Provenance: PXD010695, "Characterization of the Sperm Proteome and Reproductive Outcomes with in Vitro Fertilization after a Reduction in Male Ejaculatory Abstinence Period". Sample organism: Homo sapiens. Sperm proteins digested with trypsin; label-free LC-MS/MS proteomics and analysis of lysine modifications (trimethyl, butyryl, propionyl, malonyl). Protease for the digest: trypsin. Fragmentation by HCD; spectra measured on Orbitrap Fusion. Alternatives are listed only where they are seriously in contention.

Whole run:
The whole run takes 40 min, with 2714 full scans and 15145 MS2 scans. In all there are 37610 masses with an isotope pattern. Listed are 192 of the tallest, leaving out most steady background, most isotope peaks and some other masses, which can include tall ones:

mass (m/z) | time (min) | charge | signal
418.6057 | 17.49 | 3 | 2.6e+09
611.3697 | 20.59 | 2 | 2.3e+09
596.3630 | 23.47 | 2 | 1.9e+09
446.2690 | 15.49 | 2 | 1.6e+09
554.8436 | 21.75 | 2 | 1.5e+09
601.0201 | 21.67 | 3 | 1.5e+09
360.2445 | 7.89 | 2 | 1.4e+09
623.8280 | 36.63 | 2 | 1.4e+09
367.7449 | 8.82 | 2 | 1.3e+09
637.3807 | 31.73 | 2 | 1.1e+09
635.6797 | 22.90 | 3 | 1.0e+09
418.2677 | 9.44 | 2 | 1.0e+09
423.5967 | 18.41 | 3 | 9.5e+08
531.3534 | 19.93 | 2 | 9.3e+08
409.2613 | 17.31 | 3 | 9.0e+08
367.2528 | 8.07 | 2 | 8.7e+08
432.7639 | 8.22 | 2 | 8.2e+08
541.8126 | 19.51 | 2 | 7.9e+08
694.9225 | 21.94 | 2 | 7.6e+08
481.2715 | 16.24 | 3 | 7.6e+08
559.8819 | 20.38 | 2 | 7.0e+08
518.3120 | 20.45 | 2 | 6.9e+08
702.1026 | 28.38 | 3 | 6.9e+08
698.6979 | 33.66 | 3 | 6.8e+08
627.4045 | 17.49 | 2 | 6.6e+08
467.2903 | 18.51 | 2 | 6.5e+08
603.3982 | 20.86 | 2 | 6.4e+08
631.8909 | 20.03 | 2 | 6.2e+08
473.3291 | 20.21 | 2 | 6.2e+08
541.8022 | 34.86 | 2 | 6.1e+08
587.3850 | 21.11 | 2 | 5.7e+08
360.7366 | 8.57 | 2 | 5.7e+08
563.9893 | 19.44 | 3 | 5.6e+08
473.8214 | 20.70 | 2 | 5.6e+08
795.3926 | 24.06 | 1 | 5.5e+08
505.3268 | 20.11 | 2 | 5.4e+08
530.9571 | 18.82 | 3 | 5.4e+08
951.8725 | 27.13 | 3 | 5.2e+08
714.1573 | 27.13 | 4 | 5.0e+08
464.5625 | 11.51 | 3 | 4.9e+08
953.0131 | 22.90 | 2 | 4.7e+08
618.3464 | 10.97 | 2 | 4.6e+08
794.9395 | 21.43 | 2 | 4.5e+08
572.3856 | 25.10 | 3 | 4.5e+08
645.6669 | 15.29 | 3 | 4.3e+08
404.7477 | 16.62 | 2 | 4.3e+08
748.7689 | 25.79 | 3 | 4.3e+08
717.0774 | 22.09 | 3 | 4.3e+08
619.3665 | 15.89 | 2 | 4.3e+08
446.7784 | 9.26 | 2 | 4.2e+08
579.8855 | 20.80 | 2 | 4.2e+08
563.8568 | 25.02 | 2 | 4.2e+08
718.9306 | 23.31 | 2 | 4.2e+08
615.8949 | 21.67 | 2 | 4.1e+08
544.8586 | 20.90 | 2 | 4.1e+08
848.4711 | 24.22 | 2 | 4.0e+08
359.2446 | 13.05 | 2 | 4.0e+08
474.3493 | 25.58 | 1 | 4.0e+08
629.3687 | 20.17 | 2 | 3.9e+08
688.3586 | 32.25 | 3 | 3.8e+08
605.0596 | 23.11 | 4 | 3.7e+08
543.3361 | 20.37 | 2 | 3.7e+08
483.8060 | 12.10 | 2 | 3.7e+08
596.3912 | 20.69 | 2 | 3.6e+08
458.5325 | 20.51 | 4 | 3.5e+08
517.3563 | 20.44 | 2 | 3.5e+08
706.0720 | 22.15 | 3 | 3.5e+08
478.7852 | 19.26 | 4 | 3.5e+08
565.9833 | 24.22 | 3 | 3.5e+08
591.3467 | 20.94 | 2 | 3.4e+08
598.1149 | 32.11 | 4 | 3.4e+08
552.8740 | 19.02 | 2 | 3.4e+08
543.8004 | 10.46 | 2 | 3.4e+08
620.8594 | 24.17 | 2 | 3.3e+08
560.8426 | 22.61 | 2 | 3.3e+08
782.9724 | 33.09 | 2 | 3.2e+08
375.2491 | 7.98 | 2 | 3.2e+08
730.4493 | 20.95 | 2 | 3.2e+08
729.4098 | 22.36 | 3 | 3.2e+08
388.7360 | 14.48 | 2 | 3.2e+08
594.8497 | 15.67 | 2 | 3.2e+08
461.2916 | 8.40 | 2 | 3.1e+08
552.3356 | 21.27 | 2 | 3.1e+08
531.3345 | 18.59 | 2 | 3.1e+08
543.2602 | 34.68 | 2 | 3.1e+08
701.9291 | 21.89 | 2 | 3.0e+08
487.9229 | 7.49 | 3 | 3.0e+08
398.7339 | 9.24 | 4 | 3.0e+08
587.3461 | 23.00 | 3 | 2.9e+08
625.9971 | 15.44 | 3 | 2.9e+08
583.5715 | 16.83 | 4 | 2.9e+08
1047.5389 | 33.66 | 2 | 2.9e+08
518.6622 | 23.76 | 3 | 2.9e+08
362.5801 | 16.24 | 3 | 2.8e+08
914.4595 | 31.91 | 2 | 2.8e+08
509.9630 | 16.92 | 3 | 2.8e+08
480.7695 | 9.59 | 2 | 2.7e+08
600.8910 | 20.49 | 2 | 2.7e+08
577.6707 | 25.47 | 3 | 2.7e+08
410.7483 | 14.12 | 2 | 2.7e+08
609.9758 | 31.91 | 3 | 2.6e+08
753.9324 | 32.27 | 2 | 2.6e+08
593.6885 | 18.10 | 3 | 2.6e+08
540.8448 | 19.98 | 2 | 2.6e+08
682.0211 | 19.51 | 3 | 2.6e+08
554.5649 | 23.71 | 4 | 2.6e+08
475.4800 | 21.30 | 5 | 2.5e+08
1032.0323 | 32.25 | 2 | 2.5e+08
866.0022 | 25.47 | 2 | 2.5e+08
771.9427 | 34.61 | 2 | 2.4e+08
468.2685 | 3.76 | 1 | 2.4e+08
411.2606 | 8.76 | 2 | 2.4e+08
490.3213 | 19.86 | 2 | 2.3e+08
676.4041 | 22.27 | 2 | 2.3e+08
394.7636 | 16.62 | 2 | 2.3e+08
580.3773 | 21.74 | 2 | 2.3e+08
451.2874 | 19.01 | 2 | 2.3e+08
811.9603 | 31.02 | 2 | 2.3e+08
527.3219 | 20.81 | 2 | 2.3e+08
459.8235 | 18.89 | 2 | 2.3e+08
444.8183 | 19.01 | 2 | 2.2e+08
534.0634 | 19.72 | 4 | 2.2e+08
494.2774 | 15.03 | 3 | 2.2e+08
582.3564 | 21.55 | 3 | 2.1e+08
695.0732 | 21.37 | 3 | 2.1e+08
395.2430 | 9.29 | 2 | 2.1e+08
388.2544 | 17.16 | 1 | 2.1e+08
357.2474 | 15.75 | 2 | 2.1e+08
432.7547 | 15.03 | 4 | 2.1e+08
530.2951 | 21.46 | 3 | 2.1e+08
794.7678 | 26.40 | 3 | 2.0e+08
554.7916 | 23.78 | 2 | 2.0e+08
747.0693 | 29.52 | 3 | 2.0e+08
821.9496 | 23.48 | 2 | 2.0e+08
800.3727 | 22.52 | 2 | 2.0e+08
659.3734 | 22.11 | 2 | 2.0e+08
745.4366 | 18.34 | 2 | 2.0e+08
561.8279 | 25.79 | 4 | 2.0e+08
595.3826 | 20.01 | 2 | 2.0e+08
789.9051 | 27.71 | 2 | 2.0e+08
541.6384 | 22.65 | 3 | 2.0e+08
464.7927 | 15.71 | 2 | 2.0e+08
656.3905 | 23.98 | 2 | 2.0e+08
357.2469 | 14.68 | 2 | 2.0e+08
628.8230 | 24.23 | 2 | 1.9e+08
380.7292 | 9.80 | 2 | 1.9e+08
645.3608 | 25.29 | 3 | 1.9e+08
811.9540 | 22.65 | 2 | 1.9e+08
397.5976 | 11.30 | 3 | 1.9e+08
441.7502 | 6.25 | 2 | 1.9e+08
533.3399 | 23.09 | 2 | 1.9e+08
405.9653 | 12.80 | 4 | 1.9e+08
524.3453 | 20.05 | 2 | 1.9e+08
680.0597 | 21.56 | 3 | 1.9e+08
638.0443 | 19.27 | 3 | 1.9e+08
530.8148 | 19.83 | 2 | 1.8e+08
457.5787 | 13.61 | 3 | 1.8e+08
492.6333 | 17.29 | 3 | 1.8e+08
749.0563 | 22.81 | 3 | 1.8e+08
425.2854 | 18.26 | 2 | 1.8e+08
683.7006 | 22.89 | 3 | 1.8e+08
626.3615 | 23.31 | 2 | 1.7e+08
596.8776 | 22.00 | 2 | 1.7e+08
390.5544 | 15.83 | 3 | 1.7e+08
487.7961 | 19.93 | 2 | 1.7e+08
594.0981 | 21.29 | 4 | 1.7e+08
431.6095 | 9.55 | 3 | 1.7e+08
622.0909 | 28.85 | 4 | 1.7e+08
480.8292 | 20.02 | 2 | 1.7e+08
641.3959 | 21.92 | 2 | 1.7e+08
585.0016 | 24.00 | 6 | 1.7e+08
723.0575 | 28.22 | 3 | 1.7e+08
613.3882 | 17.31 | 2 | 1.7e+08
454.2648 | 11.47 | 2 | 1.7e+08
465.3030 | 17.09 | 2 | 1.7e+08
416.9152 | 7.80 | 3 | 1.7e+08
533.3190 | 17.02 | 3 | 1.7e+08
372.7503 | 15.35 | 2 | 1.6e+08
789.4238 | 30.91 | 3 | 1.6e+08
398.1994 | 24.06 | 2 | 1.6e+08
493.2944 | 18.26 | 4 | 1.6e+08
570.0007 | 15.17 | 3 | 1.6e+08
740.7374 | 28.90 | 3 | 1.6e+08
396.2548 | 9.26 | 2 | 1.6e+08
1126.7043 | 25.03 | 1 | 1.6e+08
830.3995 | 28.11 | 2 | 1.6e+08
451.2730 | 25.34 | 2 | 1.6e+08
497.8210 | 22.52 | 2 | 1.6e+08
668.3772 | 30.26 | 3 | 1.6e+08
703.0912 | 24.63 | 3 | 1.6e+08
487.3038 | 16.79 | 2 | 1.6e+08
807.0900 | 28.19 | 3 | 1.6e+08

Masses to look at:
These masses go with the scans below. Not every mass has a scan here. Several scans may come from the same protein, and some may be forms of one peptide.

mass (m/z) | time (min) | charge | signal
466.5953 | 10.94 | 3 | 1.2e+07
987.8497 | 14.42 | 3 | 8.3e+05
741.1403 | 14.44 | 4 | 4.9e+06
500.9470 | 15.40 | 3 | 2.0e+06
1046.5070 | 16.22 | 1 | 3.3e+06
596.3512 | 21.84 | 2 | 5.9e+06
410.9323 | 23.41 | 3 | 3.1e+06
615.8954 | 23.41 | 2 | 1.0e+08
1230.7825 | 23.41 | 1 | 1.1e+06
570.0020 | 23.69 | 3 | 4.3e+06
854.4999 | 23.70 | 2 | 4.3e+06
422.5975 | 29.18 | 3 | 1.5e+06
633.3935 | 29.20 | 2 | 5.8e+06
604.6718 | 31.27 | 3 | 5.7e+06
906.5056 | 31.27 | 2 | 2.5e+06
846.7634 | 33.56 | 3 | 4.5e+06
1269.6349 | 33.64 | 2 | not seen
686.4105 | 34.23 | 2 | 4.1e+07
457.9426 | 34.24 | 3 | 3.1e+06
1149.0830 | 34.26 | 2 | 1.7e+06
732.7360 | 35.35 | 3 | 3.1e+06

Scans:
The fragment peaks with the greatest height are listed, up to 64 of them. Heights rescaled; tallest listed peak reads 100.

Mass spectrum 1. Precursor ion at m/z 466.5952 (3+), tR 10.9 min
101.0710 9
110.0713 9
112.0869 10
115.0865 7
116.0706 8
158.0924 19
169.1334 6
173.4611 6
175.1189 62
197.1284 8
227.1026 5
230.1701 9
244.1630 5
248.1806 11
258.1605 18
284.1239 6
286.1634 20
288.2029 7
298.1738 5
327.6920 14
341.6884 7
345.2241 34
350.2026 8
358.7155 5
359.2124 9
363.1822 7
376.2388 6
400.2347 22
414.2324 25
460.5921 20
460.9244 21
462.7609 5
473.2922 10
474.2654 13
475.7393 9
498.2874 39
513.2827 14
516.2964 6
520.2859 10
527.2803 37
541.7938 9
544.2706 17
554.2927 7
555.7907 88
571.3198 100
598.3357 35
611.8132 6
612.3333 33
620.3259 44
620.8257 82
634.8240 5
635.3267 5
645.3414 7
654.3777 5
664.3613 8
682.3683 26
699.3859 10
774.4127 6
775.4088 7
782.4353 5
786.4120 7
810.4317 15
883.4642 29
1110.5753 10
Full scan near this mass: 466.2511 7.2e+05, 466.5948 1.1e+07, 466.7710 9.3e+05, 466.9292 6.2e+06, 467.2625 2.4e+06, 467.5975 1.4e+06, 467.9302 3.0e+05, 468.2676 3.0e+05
Peak identities:
ion	m/z
immonium Q	101.07
immonium R-17	112.09
y1-17	158.09
y1	175.12
int PE	227.10
cleaved tag	230.17
b2^2+	258.16
int PEG	284.12
y5^2+	286.16
y2	288.20
b3-17^2+	298.17
b4-17^2+	341.69
y3	345.22
b4^2+	350.20
b1	359.21
b5^2+	414.23
parent-18^3+	460.59
parent-17^3+	460.92
b6^2+	462.76
y4	474.27
b2-17	498.29
y9^2+	520.29
b7^2+	527.28
y5-17	554.29
b8^2+	555.79
y5	571.32
b9^2+	612.33
b4-17	682.37
parent^2+	699.39
y7	786.41
b5-17	810.43
y8	883.46
b8	1110.58
Peptide matches:
1. [+229.1629]-ERPSQPEGLR [near certain, 99%]

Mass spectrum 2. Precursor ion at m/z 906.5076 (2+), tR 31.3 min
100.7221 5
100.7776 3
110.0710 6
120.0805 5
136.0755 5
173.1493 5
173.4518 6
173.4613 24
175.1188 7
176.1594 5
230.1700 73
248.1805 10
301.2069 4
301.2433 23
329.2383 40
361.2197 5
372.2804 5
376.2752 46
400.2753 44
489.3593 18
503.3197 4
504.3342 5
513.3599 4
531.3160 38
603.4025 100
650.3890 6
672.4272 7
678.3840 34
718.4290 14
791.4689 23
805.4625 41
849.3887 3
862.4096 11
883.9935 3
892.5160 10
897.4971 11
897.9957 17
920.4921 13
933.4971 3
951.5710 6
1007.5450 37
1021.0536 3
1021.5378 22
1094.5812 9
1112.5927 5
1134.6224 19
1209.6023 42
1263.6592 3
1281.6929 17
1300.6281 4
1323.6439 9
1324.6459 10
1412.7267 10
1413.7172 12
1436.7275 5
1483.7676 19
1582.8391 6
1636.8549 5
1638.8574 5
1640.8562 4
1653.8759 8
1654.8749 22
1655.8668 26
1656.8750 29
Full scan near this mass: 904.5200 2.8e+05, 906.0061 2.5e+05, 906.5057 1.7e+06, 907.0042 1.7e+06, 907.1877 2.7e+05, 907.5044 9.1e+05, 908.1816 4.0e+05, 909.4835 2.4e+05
Peak identities:
ion	m/z
immonium F	120.08
cleaved tag	230.17
a1	301.24
b1	329.24
a2	372.28
y1	376.28
b2	400.28
y2	489.36
a3	503.32
b3	531.32
y3	603.40
a4	650.39
b4	678.38
y4	718.43
b5	791.47
y5	805.46
b6	892.52
parent-18^2+	897.50
parent-17^2+	898.00
y6	920.49
b7	1007.55
y7	1021.54
b8	1094.58
y8	1134.62
b9	1209.60
y9	1281.69
b10	1323.64
b10 M+1	1324.65
y10	1412.73
b11	1436.73
y11	1483.77
Peptide matches:
1. [+229.1629]-VAMFLTDSN[+0.9840]NIK[+229.1629] [near certain, 99%]

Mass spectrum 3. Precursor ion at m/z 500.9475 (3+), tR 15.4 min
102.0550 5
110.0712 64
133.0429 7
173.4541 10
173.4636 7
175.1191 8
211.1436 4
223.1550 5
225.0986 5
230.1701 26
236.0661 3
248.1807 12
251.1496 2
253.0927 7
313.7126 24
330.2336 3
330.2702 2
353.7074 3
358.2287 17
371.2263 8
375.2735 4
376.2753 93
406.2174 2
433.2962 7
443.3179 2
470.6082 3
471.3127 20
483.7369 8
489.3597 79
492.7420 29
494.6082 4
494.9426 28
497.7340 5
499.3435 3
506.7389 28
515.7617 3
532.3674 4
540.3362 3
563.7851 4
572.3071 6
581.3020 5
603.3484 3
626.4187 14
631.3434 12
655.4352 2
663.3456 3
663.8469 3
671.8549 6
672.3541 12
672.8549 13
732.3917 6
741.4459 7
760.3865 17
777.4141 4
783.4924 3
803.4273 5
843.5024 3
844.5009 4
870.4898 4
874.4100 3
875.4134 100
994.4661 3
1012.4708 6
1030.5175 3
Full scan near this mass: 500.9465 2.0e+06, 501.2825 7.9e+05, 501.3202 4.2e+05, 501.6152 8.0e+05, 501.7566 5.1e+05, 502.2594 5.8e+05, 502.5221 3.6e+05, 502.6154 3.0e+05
Peak identities:
ion	m/z
immonium E	102.06
immonium H	110.07
immonium C(cam)	133.04
int HI-28	223.16
int DH-28	225.10
cleaved tag	230.17
int HI	251.15
int DH	253.09
y3^2+	313.71
a1	330.23
b1	358.23
y4^2+	371.23
y1	376.28
a2	443.32
b2	471.31
y2	489.36
parent-18^3+	494.94
b6-18^2+	497.73
b6^2+	506.74
y6^2+	515.76
y7^2+	572.31
a3	603.35
y3	626.42
b3	631.34
a4	732.39
y4	741.45
b4	760.39
y5	870.49
b5	875.41
b6-18	994.47
b6	1012.47
y6	1030.52
Peptide matches:
1. [+229.1629]-QIC[+57.0215]EDHIK[+229.1629] [near certain, 99%]

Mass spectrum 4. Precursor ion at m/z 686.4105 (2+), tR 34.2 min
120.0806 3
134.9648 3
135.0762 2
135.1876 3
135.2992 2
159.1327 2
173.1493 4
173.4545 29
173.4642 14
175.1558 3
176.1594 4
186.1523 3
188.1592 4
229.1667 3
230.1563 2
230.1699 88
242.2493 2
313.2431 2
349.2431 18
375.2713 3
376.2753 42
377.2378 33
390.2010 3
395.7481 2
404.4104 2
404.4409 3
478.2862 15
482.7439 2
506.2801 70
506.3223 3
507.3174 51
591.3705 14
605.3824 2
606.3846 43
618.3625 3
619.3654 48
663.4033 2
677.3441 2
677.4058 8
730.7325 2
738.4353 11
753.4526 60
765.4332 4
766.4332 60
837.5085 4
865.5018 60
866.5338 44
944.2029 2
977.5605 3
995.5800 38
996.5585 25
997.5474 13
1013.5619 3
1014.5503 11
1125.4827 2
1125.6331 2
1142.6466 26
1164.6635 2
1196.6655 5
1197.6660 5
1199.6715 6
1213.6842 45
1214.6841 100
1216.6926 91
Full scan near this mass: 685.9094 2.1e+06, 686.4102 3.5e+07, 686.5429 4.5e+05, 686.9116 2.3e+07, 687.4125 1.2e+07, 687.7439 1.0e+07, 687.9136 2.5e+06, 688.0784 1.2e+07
Peak identities:
ion	m/z
immonium F	120.08
cleaved tag	230.17
a1	349.24
y1	376.28
b1	377.24
int ELF	390.20
a2	478.29
b2	506.28
y2	507.32
a3	591.37
y3	606.38
b3	619.37
parent-18^2+	677.41
a4	738.44
y4	753.45
b4	766.43
a5	837.51
b5	865.50
y5	866.53
y6-18	977.56
y6	995.58
Peptide matches:
1. [+229.1629]-FELFVMK[+229.1629] [near certain, 99%]

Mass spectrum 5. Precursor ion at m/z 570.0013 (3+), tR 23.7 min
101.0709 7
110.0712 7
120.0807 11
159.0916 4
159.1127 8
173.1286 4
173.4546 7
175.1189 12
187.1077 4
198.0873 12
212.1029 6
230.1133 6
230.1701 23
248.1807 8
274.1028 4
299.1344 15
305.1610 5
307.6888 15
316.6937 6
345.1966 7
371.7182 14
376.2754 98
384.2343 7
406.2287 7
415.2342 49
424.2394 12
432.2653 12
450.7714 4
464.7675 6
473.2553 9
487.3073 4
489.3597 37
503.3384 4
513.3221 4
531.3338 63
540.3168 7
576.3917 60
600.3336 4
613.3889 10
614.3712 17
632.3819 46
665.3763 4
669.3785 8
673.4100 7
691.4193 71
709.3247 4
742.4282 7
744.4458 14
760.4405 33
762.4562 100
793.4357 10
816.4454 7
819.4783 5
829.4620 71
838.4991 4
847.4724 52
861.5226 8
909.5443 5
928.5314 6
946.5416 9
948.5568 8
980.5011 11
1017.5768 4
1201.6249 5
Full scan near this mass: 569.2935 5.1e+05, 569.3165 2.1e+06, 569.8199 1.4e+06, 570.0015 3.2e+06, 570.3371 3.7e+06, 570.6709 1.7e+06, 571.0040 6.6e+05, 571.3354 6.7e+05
Peak identities:
ion	m/z
immonium Q	101.07
int SV-28	159.11
int SV	187.11
int TQ-18	212.10
int TQ	230.11
cleaved tag	230.17
int ADS	274.10
y1	376.28
b2	432.27
y2	489.36
a3	503.34
b3-18	513.32
b3	531.33
y3	576.39
b4-18	614.37
b4	632.38
y4-18	673.41
y4	691.42
b5-18	742.43
y5-18	744.45
b5	760.44
y5	762.46
a6	819.48
b6-18	829.46
b6	847.47
y6	861.52
b7-18	928.53
b7	946.54
y7	948.56
b8	1017.58
b10-18	1201.62
Peptide matches:
1. [+229.1629]-TTVTQSVADSLK[+229.1629] [near certain, 99%]
Another precursor seems to contribute: [+229.1629]-DQPVFFR, 2+, precursor 569.32. Ions: y1 175.12, b2 473.26, y5 665.38, b4 669.38, y6 793.44, b5 816.45

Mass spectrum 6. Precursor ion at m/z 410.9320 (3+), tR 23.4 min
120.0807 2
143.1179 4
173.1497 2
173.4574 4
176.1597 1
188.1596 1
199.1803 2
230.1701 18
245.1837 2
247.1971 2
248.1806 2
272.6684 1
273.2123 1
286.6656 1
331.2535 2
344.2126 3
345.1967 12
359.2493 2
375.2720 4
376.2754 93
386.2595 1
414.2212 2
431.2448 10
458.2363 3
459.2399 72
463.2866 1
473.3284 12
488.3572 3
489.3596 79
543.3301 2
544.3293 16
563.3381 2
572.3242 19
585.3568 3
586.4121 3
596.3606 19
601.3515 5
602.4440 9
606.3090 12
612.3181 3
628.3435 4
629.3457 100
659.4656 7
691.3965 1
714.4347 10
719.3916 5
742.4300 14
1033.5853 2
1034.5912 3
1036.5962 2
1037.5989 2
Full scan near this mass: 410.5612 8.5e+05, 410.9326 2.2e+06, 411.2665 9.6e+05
Peak identities:
ion	m/z
cleaved tag	230.17
y2^2+	245.18
b1	345.20
y1-17	359.25
y1	376.28
a2	431.24
b2	459.24
y2	489.36
a3	544.33
b3	572.32
a4	601.35
y3	602.44
b4-17	612.32
b4	629.35
y4	659.47
a5	714.43
b5	742.43
Peptide matches:
1. [+229.1629]-DNLGIIK[+229.1629] [near certain, 99%]

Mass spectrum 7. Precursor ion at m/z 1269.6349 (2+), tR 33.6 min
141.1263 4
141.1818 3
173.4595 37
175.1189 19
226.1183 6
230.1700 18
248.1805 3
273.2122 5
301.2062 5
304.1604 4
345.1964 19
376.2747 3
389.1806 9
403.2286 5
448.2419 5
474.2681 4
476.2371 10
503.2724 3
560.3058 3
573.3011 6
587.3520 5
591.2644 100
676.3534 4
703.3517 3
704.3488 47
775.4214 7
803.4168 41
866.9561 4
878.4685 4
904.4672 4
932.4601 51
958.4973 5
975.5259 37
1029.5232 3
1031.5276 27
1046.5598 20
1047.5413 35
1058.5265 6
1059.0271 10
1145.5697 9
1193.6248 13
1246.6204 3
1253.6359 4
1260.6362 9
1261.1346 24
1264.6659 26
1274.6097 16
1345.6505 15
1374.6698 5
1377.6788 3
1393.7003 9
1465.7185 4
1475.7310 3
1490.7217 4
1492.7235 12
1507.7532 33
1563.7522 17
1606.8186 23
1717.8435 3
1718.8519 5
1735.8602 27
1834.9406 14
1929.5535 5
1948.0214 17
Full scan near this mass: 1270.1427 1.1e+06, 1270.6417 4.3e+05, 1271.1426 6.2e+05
Peak identities:
ion	m/z
y1	175.12
int PQ	226.12
cleaved tag	230.17
y2	304.16
b1	345.20
int PQY	389.18
y3	403.23
a2	448.24
y4	474.27
b2	476.24
int PQYLA	573.30
y5	587.35
b3	591.26
a4	676.35
b4	704.35
a5	775.42
b5	803.42
y7	878.47
a6	904.47
b6	932.46
y8-17	958.50
y8	975.53
b7	1031.53
y9	1046.56
b8	1145.57
y10	1193.62
a9	1246.62
parent-18^2+	1260.64
parent-17^2+	1261.13
y11	1264.67
b9	1274.61
b10	1345.65
y12	1393.70
y13-17	1490.72
b11	1492.72
y13	1507.75
b12	1563.75
y14	1606.82
y15-18	1717.84
y15-17	1718.85
y15	1735.86
y16	1834.94
y17	1948.02
Peptide matches:
1. [+229.1629]-DMDLVEVNEAFAPQYLAVER [very likely, 90%]

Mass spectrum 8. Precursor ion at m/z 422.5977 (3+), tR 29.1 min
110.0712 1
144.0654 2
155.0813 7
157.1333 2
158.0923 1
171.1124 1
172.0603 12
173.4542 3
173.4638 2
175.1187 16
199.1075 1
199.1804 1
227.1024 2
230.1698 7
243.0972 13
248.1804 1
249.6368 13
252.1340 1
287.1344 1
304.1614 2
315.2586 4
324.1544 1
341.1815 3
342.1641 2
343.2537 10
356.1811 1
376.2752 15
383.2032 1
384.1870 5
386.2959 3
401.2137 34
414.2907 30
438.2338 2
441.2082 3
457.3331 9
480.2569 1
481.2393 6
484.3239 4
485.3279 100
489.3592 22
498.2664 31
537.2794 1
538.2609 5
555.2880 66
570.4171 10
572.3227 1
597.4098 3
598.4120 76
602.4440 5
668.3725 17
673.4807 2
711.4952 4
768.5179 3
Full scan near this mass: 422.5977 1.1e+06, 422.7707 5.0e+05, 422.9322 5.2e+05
Peak identities:
ion	m/z
int GP	155.08
y1-17	158.09
int LG	171.11
y1	175.12
int PE-28	199.11
int PE	227.10
cleaved tag	230.17
y4^2+	249.64
int GPP	252.13
y2-17	287.13
y2	304.16
a1	315.26
int PPE	324.15
b1	343.25
y3-18	383.20
y3-17	384.19
a2	386.30
y3	401.21
b2	414.29
a3	457.33
y4-18	480.26
y4-17	481.24
b3	485.33
y4	498.27
y5-18	537.28
y5-17	538.26
y5	555.29
a4	570.42
b4	598.41
y6	668.37
b5	711.50
b6	768.52
Peptide matches:
1. [+229.1629]-LAALLGPPER [near certain, 99%]

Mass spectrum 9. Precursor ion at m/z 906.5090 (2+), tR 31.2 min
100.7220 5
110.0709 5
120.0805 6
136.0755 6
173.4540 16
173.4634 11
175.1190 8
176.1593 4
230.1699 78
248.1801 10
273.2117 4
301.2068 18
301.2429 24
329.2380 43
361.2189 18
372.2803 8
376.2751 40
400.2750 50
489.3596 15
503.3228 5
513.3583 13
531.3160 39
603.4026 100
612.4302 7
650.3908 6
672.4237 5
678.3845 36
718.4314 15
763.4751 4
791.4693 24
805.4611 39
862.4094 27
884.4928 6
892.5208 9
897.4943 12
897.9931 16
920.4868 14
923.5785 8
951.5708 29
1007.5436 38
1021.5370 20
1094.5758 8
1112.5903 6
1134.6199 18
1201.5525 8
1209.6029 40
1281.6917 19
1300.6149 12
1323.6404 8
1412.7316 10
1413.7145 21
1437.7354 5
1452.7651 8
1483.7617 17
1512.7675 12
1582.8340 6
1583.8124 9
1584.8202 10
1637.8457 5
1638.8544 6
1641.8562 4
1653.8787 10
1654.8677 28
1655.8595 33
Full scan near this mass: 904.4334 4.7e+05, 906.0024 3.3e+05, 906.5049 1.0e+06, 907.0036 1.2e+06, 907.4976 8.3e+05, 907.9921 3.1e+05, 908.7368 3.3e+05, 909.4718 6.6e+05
The same precursor as scan 2 and at about the same time. The peaks in common include scan 2's y4, y5, y6, y7, y8, y9, y10 and y11.
Peak identities:
ion	m/z
immonium F	120.08
cleaved tag	230.17
a1	301.24
b1	329.24
a2	372.28
y1	376.28
b2	400.28
y2	489.36
a3	503.32
b3	531.32
y3	603.40
a4	650.39
b4	678.38
y4	718.43
a5	763.48
b5	791.47
y5	805.46
b6	892.52
parent-18^2+	897.49
parent-17^2+	897.99
y6	920.49
b7	1007.54
y7	1021.54
b8	1094.58
y8	1134.62
b9	1209.60
y9	1281.69
b10	1323.64
y10	1412.73
y11	1483.76
Peptide matches:
1. [+229.1629]-VAMFLTDSN[+0.9840]NIK[+229.1629] [very likely, 90%]

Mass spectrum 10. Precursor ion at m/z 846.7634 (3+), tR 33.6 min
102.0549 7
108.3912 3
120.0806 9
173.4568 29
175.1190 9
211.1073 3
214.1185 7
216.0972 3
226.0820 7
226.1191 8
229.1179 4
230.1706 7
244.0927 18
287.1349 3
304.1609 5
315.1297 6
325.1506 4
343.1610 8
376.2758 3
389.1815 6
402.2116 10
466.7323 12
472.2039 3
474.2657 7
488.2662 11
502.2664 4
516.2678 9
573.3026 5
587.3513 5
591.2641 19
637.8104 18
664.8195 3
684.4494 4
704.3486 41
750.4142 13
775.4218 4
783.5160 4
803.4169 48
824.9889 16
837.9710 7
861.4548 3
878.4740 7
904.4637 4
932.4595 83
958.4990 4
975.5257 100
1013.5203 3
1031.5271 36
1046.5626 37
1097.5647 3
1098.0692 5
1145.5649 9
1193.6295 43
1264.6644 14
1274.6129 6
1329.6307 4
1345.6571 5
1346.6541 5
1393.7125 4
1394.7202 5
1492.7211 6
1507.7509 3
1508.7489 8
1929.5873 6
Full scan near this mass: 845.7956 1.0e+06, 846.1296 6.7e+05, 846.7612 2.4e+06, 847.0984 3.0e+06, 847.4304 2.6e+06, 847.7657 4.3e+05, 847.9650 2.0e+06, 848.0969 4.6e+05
The same neutral mass as scan 7, in a different charge state and at about the same time. Recurring here: that scan's y5, y7, y8, y9, y10, y11, y12 and y13.
Peak identities:
ion	m/z
immonium E	102.05
immonium F	120.08
y1	175.12
int VN	214.12
int NE-28	216.10
int NE-18	226.08
int PQ	226.12
int DL	229.12
cleaved tag	230.17
int NE	244.09
y2-17	287.13
y2	304.16
int NEA	315.13
int EVN-18	325.15
int EVN	343.16
int PQY	389.18
int EVNE	472.20
y4	474.27
y8^2+	488.27
int PQYL	502.27
int PQYLA	573.30
y5	587.35
b3	591.26
b4	704.35
y6	750.41
a5	775.42
b5	803.42
y7	878.47
a6	904.46
b6	932.46
y8-17	958.50
y8	975.53
b7-18	1013.52
b7	1031.53
y9	1046.56
b8	1145.56
y10	1193.63
y11	1264.66
b9	1274.61
b10	1345.66
b10 M+1	1346.65
y12	1393.71
y12 M+1	1394.72
b11	1492.72
y13	1507.75
Peptide matches:
1. [+229.1629]-DMDLVEVNEAFAPQYLAVER [near certain, 99%]

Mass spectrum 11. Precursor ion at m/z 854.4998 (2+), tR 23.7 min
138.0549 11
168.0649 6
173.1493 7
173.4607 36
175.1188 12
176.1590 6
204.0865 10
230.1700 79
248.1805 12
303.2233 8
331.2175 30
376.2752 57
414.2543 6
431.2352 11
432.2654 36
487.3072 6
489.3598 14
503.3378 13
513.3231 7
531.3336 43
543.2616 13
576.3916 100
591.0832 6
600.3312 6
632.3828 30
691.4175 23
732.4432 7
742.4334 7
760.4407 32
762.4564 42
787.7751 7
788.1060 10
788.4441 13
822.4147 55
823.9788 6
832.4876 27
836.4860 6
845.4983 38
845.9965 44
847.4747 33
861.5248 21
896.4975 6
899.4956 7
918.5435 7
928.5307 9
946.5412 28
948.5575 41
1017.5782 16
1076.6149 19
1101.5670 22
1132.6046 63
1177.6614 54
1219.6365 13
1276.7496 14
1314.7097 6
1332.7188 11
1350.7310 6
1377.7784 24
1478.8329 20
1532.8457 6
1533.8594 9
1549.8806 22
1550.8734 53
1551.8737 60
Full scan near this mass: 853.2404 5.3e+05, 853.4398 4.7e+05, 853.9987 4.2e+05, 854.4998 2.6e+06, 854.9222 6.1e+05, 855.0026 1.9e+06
Same neutral mass as scan 5, at another charge and at about the same time. Shared peaks include scan 5's b8, y1, y2, y3, y4, y5, y6 and y7.
Peak identities:
ion	m/z
cleaved tag	230.17
a1	303.22
b1	331.22
y1	376.28
b2-18	414.25
b2	432.27
y2	489.36
a3	503.34
b3-18	513.32
b3	531.33
y3	576.39
b4	632.38
y4	691.42
a5	732.44
b5-18	742.43
b5	760.44
y5	762.46
parent-18^2+	845.50
parent-18^2+ M+1	846.00
b6	847.47
y6	861.52
a7	918.54
b7-18	928.53
b7	946.54
y7	948.56
b8	1017.58
y8	1076.61
b9	1132.60
y9	1177.66
b10	1219.64
b11-18	1314.71
b11	1332.72
y11	1377.78
Peptide matches:
1. [+229.1629]-TTVTQSVADSLK[+229.1629] [near certain, 99%]

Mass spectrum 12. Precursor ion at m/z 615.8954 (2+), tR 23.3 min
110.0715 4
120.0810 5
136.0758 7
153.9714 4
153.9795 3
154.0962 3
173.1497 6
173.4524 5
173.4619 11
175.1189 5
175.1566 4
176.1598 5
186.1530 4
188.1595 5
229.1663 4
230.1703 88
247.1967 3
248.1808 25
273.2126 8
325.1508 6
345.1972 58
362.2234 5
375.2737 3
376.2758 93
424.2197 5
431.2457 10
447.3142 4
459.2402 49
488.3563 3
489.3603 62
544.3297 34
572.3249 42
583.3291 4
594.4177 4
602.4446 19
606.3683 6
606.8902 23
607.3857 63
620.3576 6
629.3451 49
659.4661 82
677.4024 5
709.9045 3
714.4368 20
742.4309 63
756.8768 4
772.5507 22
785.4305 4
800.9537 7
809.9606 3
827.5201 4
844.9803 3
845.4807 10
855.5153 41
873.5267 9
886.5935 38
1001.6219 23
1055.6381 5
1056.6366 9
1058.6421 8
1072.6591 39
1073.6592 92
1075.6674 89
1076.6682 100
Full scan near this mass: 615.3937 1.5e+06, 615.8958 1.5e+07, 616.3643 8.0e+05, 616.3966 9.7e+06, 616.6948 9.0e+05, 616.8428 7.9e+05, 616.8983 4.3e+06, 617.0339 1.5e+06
Same neutral mass as scan 6, at another charge and at about the same time. Recurring here: that scan's b2, b3, b4, b5, y1, y2, y3 and y4.
Peak identities:
ion	m/z
cleaved tag	230.17
b1	345.20
y1	376.28
a2	431.25
b2	459.24
y2	489.36
a3	544.33
b3	572.32
y3	602.44
parent-18^2+	606.89
parent-17^2+	607.39
b4	629.35
y4	659.47
a5	714.44
b5	742.43
y5	772.55
a6	827.52
b6	855.52
y6	886.59
Peptide matches:
1. [+229.1629]-DNLGIIK[+229.1629] [near certain, 99%]

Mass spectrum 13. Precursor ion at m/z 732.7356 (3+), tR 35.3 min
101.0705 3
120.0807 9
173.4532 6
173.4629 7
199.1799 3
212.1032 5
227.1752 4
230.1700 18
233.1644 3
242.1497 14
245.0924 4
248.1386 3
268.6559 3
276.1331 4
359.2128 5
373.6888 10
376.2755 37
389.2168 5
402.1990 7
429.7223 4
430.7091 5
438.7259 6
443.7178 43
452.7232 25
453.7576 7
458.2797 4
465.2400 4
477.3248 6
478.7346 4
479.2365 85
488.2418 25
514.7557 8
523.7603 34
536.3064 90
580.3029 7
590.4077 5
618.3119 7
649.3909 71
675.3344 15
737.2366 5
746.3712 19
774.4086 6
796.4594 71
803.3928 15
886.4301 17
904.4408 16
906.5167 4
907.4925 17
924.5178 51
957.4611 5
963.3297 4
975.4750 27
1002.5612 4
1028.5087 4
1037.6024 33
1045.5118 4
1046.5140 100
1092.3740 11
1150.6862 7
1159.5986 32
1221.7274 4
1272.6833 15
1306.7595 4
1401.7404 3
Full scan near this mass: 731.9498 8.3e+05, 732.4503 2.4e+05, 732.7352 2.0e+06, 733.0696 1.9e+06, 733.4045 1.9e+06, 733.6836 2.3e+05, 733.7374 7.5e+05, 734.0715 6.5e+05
Peak identities:
ion	m/z
immonium Q	101.07
immonium F	120.08
int IL-28	199.18
int IL	227.18
cleaved tag	230.17
int LQ	242.15
int QF-28	248.14
y2^2+	268.66
int QF	276.13
b1	359.21
y1	376.28
int LQF	389.22
b2	458.28
y2	536.31
b3	618.31
y3	649.39
b4	675.33
b5	746.37
y4	796.46
b6	803.39
b7-18	886.43
b7	904.44
y5-17	907.49
y5	924.52
b8-18	957.46
b8	975.48
b9-18	1028.51
y6	1037.60
b9	1046.51
y7	1150.69
b10	1159.60
y8	1221.73
b11	1272.68
Peptide matches:
1. [+229.1629]-EVC[+57.0215]GAGTAAILQFLC[+57.0215]K[+229.1629] [near certain, 99%]

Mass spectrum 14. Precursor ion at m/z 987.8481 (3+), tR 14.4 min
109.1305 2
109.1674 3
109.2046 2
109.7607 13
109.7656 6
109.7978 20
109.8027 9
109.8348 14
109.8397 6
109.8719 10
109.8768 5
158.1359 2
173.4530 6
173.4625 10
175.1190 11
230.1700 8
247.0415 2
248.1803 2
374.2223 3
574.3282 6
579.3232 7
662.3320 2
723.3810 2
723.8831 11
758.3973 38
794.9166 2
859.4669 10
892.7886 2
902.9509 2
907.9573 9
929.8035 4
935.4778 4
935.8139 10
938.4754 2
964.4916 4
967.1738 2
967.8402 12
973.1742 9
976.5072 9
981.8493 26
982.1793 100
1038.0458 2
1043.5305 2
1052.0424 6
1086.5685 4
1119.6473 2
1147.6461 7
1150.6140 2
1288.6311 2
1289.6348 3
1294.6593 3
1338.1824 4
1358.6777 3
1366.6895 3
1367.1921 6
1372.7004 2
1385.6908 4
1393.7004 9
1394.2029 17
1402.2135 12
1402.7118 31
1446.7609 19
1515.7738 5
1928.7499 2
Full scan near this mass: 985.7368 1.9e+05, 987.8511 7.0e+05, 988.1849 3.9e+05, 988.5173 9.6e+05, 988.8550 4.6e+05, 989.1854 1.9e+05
Peak identities:
ion	m/z
y1	175.12
cleaved tag	230.17
b2	374.22
b9^2+	574.33
y11^2+	579.32
b6	662.33
b12^2+	723.88
y15^2+	758.40
b14^2+	794.92
y8	859.47
b16^2+	902.95
y18^2+	907.96
b17^2+	938.48
parent-18^3+	981.85
parent-17^3+	982.18
b19-17^2+	1043.53
b19^2+	1052.04
y19^2+	1086.57
a9	1119.65
b9	1147.65
y21^2+	1150.61
y25^2+	1294.66
y26^2+	1338.18
b26-17^2+	1385.69
b26^2+	1394.20
b12	1446.76
y15	1515.77
Peptide matches:
1. [+229.1629]-GSSGGSGAK[+229.1629]PSDAASEAARPATSTLNR [very likely, 90%]

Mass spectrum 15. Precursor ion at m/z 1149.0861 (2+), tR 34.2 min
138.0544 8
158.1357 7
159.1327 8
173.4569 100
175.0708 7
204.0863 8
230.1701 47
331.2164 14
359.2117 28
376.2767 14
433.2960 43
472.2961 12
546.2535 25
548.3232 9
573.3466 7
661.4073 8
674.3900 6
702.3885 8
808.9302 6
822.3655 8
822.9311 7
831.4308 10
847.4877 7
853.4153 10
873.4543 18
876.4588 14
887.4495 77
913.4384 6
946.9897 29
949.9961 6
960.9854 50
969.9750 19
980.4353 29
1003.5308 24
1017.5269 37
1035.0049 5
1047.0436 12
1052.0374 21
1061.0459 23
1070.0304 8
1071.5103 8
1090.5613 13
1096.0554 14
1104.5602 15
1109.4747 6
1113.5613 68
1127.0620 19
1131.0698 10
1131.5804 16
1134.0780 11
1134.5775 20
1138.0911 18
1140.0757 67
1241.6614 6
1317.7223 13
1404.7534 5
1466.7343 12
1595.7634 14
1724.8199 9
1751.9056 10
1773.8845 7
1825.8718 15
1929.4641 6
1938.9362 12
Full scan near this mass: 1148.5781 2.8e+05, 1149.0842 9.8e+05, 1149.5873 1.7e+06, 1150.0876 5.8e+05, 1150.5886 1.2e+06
Peak identities: none made
Peptide matches: no reliable match

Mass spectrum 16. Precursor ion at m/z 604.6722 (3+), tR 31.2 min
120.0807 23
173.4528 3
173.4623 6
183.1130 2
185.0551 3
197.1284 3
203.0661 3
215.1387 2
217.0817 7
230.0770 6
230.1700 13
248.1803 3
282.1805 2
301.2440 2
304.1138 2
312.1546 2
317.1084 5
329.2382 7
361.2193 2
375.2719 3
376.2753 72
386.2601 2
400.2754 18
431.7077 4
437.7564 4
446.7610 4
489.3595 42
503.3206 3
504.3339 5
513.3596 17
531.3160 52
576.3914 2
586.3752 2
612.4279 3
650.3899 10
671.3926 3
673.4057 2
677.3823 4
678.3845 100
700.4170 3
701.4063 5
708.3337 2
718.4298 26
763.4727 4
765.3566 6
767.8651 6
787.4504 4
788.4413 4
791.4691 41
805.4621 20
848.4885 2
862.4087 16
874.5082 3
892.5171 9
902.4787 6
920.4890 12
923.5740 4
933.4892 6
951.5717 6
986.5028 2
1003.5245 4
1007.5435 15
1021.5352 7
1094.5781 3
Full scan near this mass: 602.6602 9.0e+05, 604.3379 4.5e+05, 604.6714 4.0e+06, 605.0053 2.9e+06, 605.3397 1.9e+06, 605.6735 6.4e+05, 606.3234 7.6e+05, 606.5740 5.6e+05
Same neutral mass as scan 2, at another charge and at about the same time. A modification may sit on another residue here, which would move the fragments between the two sites. Recurring here: scan 2's b7, b8, y1, y2, y4, y5, y6 and y7.
Peak identities:
ion	m/z
immonium F	120.08
int DS-18	185.06
int LT-18	197.13
int DS	203.07
int LT	215.14
int TD	217.08
int NN[+0.9840]	230.08
cleaved tag	230.17
a1	301.24
int TDS	304.11
int DSN	317.11
b1	329.24
y1	376.28
b2	400.28
y2	489.36
a3	503.32
b3	531.32
y3-18	586.38
a4	650.39
b4	678.38
y4-18	700.42
y4-17	701.41
y4	718.43
a5	763.47
y5-18	787.45
y5-17	788.44
b5	791.47
y5	805.46
b6-18	874.51
b6	892.52
y6-18	902.48
y6	920.49
y7-18	1003.52
b7	1007.54
y7	1021.54
b8	1094.58
Peptide matches:
1. [+229.1629]-VAMFLTDSNN[+0.9840]IK[+229.1629] [likely, 80%]
2. [+229.1629]-VAMFLTDSN[+0.9840]NIK[+229.1629] [long shot, 20%]
The doubt is over which residue is modified.

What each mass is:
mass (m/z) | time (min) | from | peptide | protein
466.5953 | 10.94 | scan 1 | [+229.1629]-ERPSQPEGLR | EIF4G1
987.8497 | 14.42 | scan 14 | [+229.1629]-GSSGGSGAK[+229.1629]PSDAASEAARPATSTLNR | EIF4G1
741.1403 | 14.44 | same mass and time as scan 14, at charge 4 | [+229.1629]-GSSGGSGAK[+229.1629]PSDAASEAARPATSTLNR | EIF4G1
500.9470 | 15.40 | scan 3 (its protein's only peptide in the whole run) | [+229.1629]-QIC[+57.0215]EDHIK[+229.1629] | CUL4B (rests on one peptide)
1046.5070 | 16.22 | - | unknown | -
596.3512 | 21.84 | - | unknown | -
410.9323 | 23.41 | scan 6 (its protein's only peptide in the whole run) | [+229.1629]-DNLGIIK[+229.1629] | GK3 (or a close relative) (rests on one peptide)
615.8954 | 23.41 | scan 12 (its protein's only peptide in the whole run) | [+229.1629]-DNLGIIK[+229.1629] | GK3 (or a close relative) (rests on one peptide)
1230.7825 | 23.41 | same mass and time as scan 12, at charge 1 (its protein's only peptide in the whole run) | [+229.1629]-DNLGIIK[+229.1629] | GK3 (or a close relative) (rests on one peptide)
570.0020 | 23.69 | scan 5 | [+229.1629]-TTVTQSVADSLK[+229.1629] | CMPK2
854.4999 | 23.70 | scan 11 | [+229.1629]-TTVTQSVADSLK[+229.1629] | CMPK2
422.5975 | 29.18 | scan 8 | [+229.1629]-LAALLGPPER | CMPK2
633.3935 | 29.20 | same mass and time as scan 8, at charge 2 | [+229.1629]-LAALLGPPER | CMPK2
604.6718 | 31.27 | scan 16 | [+229.1629]-VAMFLTDSNN[+0.9840]IK[+229.1629] (site uncertain) | KARS1
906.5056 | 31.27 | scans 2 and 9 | [+229.1629]-VAMFLTDSN[+0.9840]NIK[+229.1629] | KARS1
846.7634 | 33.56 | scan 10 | [+229.1629]-DMDLVEVNEAFAPQYLAVER | ACAA2
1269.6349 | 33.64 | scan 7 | [+229.1629]-DMDLVEVNEAFAPQYLAVER | ACAA2
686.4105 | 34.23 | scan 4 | [+229.1629]-FELFVMK[+229.1629] | KARS1
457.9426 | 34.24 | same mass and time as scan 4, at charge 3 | [+229.1629]-FELFVMK[+229.1629] | KARS1
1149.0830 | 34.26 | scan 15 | unknown | -
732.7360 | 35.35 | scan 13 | [+229.1629]-EVC[+57.0215]GAGTAAILQFLC[+57.0215]K[+229.1629] | LRSAM1

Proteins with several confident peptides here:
- Scans 1 and 14: 2 peptides of Eukaryotic translation initiation factor 4 gamma 1 (EIF4G1, Q04637). These scans cover residues 1096-1122 and 1196-1205 of its 1599 residues.
- Scans 2, 4, 9 and 16: 2 peptides of Lysine--tRNA ligase (KARS1, Q15046). These scans cover residues 486-492 and 554-565 of its 597 residues.
- Scans 5, 8 and 11: 2 peptides of UMP-CMP kinase 2, mitochondrial (CMPK2, Q5EBM0). These scans cover residues 62-71 and 266-277 of its 449 residues.